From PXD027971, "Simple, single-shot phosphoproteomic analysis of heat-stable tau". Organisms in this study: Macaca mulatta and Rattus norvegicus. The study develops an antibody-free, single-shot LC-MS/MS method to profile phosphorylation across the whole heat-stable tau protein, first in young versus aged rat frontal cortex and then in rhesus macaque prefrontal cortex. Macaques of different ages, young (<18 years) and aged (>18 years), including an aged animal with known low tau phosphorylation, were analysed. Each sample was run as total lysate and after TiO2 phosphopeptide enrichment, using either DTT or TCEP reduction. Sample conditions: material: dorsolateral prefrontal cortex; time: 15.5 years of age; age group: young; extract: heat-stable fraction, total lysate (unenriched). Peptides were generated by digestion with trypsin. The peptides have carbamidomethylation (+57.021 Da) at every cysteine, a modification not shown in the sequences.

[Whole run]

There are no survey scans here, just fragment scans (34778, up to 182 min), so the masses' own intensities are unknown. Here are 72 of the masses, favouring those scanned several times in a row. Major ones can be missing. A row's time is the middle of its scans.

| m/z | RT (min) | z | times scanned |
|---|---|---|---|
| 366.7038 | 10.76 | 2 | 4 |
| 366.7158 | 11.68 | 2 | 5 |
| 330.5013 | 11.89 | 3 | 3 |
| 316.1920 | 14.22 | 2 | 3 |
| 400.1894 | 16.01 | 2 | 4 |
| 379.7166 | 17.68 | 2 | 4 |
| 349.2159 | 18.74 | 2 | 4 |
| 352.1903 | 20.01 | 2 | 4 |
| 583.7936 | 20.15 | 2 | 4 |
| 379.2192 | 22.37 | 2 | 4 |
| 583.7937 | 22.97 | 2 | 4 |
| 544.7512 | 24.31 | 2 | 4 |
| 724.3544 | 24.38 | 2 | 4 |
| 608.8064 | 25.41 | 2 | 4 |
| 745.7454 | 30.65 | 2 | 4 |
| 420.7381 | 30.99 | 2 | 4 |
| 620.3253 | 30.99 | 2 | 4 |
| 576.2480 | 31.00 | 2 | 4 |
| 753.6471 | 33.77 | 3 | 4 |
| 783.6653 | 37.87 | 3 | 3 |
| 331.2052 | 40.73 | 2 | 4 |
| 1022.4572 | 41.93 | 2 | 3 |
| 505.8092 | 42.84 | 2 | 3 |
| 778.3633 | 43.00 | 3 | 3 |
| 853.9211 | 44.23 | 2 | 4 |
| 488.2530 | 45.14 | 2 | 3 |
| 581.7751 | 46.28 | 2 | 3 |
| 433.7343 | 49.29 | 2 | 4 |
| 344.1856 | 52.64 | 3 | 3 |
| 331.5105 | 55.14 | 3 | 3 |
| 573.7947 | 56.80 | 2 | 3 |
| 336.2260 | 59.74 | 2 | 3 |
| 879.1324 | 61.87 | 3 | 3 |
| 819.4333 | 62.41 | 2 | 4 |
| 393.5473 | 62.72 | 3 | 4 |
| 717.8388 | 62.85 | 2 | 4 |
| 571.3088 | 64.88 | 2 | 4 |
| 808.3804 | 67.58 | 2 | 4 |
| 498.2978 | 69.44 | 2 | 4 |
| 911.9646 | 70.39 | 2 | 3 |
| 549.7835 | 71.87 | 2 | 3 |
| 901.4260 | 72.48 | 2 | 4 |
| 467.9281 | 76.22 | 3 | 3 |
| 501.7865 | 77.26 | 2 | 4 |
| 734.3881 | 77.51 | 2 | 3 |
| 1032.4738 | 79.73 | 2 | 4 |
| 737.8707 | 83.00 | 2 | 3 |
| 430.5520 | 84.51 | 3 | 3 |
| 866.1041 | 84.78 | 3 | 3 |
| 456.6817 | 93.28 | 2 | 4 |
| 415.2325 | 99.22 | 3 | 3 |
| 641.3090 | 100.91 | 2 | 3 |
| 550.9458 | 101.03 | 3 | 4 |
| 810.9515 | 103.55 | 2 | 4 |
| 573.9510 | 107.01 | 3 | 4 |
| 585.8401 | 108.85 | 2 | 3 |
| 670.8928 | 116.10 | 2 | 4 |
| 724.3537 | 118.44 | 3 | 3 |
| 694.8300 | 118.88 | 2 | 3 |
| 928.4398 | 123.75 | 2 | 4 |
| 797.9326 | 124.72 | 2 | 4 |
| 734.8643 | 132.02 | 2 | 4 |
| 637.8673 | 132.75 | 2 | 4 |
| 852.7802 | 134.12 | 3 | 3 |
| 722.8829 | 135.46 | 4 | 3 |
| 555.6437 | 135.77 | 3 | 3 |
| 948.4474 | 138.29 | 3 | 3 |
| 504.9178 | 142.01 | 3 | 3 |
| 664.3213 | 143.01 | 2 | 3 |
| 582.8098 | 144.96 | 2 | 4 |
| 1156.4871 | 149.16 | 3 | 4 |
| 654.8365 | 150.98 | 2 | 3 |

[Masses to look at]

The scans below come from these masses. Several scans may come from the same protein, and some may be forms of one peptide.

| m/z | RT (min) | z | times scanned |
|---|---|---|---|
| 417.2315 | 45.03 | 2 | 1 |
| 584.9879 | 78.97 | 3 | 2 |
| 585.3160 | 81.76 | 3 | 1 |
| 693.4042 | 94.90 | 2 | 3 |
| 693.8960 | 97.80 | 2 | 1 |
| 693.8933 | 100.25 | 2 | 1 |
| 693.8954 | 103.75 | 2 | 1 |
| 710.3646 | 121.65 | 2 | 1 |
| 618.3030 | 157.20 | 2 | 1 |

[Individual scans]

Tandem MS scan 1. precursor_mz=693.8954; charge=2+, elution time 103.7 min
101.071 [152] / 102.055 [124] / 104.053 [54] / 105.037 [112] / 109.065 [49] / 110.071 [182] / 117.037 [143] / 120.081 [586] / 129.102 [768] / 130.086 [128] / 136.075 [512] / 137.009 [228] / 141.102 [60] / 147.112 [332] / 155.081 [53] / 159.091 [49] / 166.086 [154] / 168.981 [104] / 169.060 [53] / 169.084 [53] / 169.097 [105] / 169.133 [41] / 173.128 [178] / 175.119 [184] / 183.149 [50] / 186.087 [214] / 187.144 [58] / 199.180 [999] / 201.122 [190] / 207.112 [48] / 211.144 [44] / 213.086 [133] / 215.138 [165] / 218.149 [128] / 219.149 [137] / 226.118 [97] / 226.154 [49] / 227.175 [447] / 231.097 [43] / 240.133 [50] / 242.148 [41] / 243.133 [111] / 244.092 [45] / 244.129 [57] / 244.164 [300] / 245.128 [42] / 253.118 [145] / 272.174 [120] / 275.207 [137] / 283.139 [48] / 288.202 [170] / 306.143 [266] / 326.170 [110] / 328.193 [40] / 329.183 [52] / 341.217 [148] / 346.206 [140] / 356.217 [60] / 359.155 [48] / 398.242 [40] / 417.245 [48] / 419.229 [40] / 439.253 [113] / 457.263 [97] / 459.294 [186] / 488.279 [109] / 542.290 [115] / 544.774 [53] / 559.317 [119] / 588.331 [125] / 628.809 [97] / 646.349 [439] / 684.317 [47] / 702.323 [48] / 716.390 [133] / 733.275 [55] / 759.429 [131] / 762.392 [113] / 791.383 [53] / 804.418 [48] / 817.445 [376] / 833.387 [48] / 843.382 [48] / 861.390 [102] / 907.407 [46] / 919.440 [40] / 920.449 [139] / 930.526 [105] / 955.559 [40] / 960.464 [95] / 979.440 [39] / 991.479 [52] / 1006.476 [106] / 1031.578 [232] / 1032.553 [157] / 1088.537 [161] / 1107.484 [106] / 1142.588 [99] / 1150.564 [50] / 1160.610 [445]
Possible identities:
  IIETLTQQ[Deamidated]LQAK (high)
Fragment assignments:
147.112 y1
218.149 y2
346.206 y3
459.294 y4
588.331 y5
716.390 y6
817.445 y7
930.526 y8
1031.578 y9
1160.610 y10
227.175 b2
356.217 b3
457.263 b4
129.102 y1-H2O
130.086 y1-NH3
201.122 y2-NH3
329.183 y3-NH3
1142.588 y10-H2O
439.253 b4-H2O
199.180 a2
359.155 int. TQQ[Deamidated]
101.071 imm. Q
102.055 imm. E

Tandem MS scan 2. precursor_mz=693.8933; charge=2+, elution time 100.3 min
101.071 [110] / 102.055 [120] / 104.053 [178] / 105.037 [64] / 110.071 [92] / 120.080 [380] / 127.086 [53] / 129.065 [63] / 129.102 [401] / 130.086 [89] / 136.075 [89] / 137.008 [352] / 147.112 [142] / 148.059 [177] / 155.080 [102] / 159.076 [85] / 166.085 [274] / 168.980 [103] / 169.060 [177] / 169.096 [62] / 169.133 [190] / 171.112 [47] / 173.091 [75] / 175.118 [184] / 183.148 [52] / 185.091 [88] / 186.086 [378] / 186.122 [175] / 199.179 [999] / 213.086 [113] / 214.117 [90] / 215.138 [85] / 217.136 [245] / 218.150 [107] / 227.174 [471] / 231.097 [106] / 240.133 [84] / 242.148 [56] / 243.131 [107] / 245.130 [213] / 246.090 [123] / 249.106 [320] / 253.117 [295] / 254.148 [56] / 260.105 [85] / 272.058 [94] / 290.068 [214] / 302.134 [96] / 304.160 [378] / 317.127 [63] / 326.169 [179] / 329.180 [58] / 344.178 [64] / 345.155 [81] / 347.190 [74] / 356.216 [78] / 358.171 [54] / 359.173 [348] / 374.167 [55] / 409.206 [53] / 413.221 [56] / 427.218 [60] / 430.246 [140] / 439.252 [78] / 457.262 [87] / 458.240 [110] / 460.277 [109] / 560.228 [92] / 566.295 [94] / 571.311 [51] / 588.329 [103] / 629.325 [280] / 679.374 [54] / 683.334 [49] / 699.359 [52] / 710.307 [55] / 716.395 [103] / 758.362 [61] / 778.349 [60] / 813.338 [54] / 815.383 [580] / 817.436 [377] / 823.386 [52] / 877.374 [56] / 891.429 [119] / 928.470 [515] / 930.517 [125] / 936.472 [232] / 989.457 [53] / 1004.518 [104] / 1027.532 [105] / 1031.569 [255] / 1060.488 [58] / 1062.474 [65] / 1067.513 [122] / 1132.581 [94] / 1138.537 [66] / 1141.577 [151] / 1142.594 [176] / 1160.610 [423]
Same precursor as scan 1, but 3 min earlier. A modification may sit on another residue here, which would move the fragments between the two sites. Shared peaks include that scan's y1, y2, y5, y6, y7, y8, y9 and y10.
Possible identities:
  IIETLTQQLQ[Deamidated]AK (very high)
Fragment assignments:
147.112 y1
218.150 y2
347.190 y3
460.277 y4
588.329 y5
716.395 y6
817.436 y7
930.517 y8
1031.569 y9
1160.610 y10
227.174 b2
356.216 b3
457.262 b4
129.102 y1-H2O
130.086 y1-NH3
329.180 y3-H2O
571.311 y5-NH3
699.359 y6-NH3
1142.594 y10-H2O
439.252 b4-H2O
199.179 a2
326.169 int. IET-H2O
344.178 int. IET
358.171 int. TQQ
101.071 imm. Q
102.055 imm. E

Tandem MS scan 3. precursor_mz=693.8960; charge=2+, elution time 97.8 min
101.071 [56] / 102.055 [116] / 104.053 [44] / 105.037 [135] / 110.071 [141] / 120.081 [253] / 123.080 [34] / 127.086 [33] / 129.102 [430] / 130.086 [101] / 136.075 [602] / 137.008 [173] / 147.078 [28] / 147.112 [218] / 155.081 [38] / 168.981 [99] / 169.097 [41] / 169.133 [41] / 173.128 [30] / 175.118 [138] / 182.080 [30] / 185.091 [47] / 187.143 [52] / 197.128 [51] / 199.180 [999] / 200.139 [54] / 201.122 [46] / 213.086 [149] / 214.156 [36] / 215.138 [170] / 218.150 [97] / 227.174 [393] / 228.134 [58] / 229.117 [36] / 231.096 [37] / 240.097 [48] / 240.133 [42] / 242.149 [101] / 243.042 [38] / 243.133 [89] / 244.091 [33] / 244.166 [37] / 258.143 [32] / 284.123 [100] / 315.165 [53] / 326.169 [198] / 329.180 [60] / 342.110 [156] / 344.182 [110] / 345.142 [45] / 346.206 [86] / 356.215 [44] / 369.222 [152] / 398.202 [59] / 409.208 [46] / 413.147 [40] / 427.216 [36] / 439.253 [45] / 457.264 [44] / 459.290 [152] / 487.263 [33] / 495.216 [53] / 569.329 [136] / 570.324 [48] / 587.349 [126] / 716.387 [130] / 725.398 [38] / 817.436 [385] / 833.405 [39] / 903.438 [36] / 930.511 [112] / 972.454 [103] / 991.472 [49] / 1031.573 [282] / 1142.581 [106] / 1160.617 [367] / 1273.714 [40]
The same precursor as scan 1, but 6 min earlier. A modification may sit on another residue here, which would move the fragments between the two sites. The peaks in common include scan 1's y2, y3, y4, y6, y7, y8, y9 and y10.
Possible identities:
  IIETLTQ[Deamidated]QLQAK (very high)
Fragment assignments:
147.112 y1
218.150 y2
346.206 y3
459.290 y4
587.349 y5
716.387 y6
817.436 y7
930.511 y8
1031.573 y9
1160.617 y10
1273.714 y11
227.174 b2
356.215 b3
457.264 b4
129.102 y1-H2O
130.086 y1-NH3
200.139 y2-H2O
201.122 y2-NH3
329.180 y3-NH3
570.324 y5-NH3
439.253 b4-H2O
199.180 a2
187.143 int. TL-CO
197.128 int. TL-H2O
213.086 int. ET-H2O
214.156 int. QL-CO
215.138 int. TL
231.096 int. ET
242.149 int. QL
243.133 int. IE
326.169 int. IET-H2O
344.182 int. IET
101.071 imm. Q
102.055 imm. E

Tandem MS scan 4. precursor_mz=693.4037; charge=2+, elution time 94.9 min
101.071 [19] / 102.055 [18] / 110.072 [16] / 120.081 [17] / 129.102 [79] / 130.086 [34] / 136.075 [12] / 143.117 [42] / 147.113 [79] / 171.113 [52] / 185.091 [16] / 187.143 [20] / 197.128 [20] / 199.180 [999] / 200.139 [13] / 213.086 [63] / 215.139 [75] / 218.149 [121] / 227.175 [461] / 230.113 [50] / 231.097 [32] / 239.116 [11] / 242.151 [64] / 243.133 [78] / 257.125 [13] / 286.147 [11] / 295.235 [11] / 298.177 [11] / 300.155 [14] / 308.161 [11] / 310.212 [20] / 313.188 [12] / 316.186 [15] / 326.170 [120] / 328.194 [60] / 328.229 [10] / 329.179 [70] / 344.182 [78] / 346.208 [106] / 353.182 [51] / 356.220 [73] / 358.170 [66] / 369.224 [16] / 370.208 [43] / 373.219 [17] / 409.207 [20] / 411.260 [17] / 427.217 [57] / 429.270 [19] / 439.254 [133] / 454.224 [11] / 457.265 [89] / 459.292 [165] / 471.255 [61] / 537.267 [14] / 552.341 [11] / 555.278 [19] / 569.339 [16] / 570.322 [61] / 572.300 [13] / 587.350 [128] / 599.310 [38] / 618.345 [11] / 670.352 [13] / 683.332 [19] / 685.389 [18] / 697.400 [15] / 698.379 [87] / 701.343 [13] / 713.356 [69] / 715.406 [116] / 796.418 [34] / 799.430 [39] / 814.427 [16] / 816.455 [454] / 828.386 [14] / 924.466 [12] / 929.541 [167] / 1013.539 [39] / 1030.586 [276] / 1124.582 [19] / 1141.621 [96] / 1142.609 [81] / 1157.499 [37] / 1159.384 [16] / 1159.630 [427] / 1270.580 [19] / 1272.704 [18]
Against scan 2, this peptide measures about 0.98 Da lighter. Recurring here: scan 2's b2, b3, b4, y1 and y2. Shifted by that mass: scan 2's y3 to 346.208, y4 to 459.292, y5 to 587.350, y6 to 715.406, y7 to 816.455.
Possible identities:
  IIETLTQQLQAK (very high)
Fragment assignments:
147.113 y1
218.149 y2
346.208 y3
459.292 y4
587.350 y5
715.406 y6
816.455 y7
929.541 y8
1030.586 y9
1159.630 y10
1272.704 y11
227.175 b2
356.220 b3
457.265 b4
129.102 y1-H2O
130.086 y1-NH3
200.139 y2-H2O
328.194 y3-H2O
329.179 y3-NH3
570.322 y5-NH3
698.379 y6-NH3
799.430 y7-NH3
1141.621 y10-H2O
1142.609 y10-NH3
439.254 b4-H2O
552.341 b5-H2O
199.180 a2
429.270 a4
187.143 int. TL-CO
197.128 int. TL-H2O
213.086 int. ET-H2O
215.139 int. TL
230.113 int. TQ
231.097 int. ET
242.151 int. QL
243.133 int. IE
257.125 int. QQ
298.177 int. TLT-H2O
313.188 int. LQA
316.186 int. TLT
326.170 int. IET-H2O
344.182 int. IET
358.170 int. TQQ
370.208 int. QQL
471.255 int. LTQQ
101.071 imm. Q
102.055 imm. E

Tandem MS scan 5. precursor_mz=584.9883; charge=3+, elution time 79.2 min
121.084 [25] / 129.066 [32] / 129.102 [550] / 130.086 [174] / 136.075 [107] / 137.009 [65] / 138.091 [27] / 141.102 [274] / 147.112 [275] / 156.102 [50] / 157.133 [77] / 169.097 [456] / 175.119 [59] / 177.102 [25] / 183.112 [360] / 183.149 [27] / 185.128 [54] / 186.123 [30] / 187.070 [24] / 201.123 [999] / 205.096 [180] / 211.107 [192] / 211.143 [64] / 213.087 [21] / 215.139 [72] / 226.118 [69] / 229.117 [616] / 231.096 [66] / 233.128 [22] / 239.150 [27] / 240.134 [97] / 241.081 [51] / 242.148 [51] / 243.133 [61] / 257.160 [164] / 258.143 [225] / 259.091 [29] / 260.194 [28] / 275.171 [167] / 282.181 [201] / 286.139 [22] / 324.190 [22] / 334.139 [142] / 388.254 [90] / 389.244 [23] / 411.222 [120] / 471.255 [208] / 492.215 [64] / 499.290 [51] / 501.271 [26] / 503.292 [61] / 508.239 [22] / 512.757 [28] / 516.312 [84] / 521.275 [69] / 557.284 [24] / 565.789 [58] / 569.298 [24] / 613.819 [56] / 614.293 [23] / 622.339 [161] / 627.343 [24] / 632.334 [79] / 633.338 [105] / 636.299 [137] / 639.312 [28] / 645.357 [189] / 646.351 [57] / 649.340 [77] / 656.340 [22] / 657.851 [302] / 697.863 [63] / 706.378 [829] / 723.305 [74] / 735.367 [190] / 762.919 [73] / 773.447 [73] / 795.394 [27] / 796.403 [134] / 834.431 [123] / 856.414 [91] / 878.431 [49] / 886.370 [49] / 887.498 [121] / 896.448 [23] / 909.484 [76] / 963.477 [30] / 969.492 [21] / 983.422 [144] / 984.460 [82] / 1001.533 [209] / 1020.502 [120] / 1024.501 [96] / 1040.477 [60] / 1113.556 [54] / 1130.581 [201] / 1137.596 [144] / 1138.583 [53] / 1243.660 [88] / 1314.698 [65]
Possible identities:
  EVLPALENNKEQIQK (very high)
Fragment assignments:
147.112 y1
275.171 y2
138.091 y2^2
388.254 y3
516.312 y4
645.357 y5
773.447 y6
887.498 y7
1001.533 y8
501.271 y8^2
1130.581 y9
565.789 y9^2
1243.660 y10
622.339 y10^2
1314.698 y11
657.851 y11^2
706.378 y12^2
471.255 y12^3
762.919 y13^2
229.117 b2
129.102 y1-H2O
130.086 y1-NH3
257.160 y2-H2O
258.143 y2-NH3
499.290 y4-NH3
627.343 y5-H2O
1113.556 y9-NH3
557.284 y9-NH3^2
613.819 y10-NH3^2
649.340 y11-NH3^2
697.863 y12-NH3^2
211.107 b2-H2O
324.190 b3-H2O
963.477 b9-NH3
201.123 a2
141.102 int. PA-CO
157.133 int. AL-CO
169.097 int. PA
183.149 int. LP-CO
185.128 int. AL
211.143 int. LP
215.139 int. LE-CO
242.148 int. QI
243.133 int. LE
282.181 int. LPA
411.222 int. PALE
639.312 int. PALENN

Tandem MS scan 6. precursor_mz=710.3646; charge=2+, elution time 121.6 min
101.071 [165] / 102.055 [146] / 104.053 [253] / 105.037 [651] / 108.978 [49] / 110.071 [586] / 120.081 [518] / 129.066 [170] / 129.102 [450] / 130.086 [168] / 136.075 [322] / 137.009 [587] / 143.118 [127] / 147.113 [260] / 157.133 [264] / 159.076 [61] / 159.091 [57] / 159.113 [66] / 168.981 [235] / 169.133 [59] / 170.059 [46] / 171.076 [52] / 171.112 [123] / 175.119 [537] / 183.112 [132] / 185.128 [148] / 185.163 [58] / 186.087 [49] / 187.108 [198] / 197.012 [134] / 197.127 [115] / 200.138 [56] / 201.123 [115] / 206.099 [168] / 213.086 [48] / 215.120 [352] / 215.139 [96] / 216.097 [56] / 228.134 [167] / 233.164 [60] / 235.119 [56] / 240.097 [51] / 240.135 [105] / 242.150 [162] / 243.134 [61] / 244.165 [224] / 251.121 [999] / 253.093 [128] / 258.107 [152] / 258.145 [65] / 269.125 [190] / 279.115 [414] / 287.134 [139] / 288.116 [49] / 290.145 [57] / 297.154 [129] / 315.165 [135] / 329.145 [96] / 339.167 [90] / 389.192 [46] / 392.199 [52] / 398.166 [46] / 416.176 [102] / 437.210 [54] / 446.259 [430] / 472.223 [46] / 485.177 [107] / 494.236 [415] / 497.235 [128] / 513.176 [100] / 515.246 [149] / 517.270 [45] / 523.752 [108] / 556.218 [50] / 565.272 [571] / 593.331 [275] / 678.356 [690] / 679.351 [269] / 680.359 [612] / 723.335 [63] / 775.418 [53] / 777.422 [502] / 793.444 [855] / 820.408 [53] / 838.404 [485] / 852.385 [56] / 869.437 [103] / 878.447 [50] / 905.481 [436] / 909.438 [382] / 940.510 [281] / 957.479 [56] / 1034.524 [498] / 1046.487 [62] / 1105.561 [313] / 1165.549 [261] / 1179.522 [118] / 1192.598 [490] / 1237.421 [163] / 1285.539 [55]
Possible identities:
  GAVSAEQVIAGFN[Deamidated]R (very high)
Fragment assignments:
175.119 y1
290.145 y2
437.210 y3
494.236 y4
565.272 y5
678.356 y6
777.422 y7
905.481 y8
1034.524 y9
1105.561 y10
1192.598 y11
129.066 b2
228.134 b3
315.165 b4
515.246 b6
297.154 b4-H2O
497.235 b6-H2O
101.071 a2
200.138 a3
240.135 int. AVS-H2O
242.150 int. IAG
258.145 int. AVS
288.116 int. SAE
329.145 int. AEQ
416.176 int. SAEQ
102.055 imm. E
120.081 imm. F

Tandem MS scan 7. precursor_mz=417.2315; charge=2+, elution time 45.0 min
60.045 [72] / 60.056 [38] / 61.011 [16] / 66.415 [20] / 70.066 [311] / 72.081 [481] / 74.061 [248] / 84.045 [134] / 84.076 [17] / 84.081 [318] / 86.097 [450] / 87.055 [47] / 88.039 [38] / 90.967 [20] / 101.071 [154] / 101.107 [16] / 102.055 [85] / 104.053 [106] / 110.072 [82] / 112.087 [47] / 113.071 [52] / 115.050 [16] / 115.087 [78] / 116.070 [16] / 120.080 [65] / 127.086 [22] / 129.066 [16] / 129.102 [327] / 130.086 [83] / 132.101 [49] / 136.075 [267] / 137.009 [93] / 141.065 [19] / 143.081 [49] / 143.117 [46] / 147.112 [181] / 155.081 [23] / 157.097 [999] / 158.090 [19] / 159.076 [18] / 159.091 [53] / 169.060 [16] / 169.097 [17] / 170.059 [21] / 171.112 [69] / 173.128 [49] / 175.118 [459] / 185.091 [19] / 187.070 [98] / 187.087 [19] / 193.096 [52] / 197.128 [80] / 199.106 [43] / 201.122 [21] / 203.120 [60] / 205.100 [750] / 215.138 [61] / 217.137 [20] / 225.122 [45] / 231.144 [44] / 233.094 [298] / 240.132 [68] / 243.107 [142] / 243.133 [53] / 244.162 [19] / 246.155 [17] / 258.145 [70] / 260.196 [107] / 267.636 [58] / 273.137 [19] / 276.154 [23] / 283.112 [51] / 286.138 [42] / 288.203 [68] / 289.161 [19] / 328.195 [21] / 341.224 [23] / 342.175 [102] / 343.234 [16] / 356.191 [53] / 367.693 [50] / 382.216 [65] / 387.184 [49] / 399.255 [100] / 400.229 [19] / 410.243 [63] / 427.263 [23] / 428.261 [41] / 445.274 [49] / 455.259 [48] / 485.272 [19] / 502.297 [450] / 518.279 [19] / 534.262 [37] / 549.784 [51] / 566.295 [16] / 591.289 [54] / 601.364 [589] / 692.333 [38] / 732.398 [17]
Possible identities:
  TMVGGQLK (very high)
Fragment assignments:
147.112 y1
260.196 y2
445.274 y4
502.297 y5
601.364 y6
732.398 y7
233.094 b2
129.102 y1-H2O
130.086 y1-NH3
427.263 y4-H2O
485.272 y5-NH3
74.061 a1
205.100 a2
243.107 int. GGQ
342.175 int. VGGQ
356.191 int. GGQL
72.081 imm. V
84.045 imm. Q-NH3
84.081 imm. K-NH3
86.097 imm. L/I
101.071 imm. Q
101.107 imm. K
104.053 imm. M

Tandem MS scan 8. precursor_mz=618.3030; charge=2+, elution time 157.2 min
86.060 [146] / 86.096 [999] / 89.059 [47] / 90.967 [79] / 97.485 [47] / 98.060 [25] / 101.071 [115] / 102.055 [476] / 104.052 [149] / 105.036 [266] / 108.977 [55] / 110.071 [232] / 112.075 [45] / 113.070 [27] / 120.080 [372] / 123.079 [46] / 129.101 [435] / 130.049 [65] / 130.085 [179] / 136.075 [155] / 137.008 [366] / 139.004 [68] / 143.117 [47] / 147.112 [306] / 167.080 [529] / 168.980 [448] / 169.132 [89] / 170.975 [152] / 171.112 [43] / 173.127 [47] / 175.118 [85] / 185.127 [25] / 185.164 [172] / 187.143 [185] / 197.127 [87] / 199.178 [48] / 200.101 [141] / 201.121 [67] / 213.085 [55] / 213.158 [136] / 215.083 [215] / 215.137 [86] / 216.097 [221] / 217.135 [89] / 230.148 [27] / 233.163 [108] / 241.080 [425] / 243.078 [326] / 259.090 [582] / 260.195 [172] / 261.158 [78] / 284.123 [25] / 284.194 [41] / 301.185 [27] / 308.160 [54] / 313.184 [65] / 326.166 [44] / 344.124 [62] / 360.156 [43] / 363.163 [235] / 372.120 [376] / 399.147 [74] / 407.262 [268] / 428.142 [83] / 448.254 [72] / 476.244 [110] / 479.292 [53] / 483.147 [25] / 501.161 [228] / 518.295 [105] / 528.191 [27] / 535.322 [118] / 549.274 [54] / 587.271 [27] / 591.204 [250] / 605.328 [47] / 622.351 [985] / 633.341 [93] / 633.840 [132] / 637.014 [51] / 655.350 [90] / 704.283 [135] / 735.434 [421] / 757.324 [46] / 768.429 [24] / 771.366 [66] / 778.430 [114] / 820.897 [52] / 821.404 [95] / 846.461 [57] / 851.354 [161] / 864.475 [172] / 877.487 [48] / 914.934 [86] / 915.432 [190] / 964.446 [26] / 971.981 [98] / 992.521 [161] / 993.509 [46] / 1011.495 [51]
Possible identities: no reliable match

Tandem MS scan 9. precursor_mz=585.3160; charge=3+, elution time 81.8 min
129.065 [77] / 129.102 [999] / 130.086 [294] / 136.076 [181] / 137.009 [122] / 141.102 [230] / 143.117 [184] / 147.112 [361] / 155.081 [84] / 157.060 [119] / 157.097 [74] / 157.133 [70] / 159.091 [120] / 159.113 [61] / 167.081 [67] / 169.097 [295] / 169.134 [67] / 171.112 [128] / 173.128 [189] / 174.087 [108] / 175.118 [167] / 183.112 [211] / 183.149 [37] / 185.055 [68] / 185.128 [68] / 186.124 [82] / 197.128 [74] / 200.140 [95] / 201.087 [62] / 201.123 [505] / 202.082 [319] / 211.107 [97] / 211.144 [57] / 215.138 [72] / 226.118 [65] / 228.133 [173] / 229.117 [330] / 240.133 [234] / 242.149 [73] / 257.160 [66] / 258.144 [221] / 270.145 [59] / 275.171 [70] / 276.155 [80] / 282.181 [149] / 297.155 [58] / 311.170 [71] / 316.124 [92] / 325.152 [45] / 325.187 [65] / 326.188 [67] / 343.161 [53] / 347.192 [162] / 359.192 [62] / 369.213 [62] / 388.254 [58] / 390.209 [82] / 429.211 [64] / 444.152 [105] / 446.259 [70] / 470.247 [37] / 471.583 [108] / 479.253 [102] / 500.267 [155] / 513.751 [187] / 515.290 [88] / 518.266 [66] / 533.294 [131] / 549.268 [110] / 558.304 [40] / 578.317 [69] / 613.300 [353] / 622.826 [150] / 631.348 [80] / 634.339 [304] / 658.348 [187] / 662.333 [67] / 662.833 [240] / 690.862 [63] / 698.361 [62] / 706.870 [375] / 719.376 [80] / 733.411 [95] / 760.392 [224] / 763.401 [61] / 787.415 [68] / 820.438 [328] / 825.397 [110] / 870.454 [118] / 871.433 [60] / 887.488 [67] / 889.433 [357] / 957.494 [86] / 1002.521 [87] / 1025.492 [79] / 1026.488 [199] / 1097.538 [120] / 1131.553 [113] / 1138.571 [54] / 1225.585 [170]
Compared with scan 5, this peptide measures about 0.98 Da heavier. The peaks in common include that scan's b2, y1, y2, y3 and y7. Moved by the same mass, divided by the ion's charge: scan 5's y8 to 1002.521, y9 to 1131.553, y10^2 to 622.826, y11^2 to 658.348, y12^2 to 706.870.
Possible identities:
  EVLPALEN[Deamidated]NKEQIQK (moderate)
  EVLPALENN[Deamidated]KEQIQK (very low)
  EVLPALENNKEQ[Deamidated]IQK (very low)
The site of the modification is ambiguous.
Fragment assignments, assuming the first:
147.112 y1
275.171 y2
388.254 y3
887.488 y7
1002.521 y8
1131.553 y9
622.826 y10^2
658.348 y11^2
706.870 y12^2
471.583 y12^3
763.401 y13^2
229.117 b2
129.102 y1-H2O
130.086 y1-NH3
257.160 y2-H2O
258.144 y2-NH3
870.454 y7-NH3
698.361 y12-NH3^2
211.107 b2-H2O
201.123 a2
282.181 int. LPA

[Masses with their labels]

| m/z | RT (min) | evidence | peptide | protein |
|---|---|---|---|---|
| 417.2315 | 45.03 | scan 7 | TMVGGQLK | CPLX3 |
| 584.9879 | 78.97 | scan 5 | EVLPALENNKEQIQK | PFDN2 |
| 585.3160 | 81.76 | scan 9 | EVLPALEN[Deamidated]NKEQIQK (site uncertain) | PFDN2 |
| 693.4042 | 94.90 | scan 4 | IIETLTQQLQAK | PFDN2 |
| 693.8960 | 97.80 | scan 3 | IIETLTQ[Deamidated]QLQAK | PFDN2 |
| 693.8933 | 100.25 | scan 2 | IIETLTQQLQ[Deamidated]AK | PFDN2 |
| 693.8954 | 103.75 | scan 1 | IIETLTQQ[Deamidated]LQAK | PFDN2 |
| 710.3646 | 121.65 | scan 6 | GAVSAEQVIAGFN[Deamidated]R | PFDN2 |
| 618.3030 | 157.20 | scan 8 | unknown | - |

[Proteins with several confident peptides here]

- Scans 1, 2, 3, 4, 5, 6 and 9: 3 peptides of Prefoldin subunit 2 (PFDN2, F6V169). These scans cover residues 19-32 and 85-111 of its 154 residues.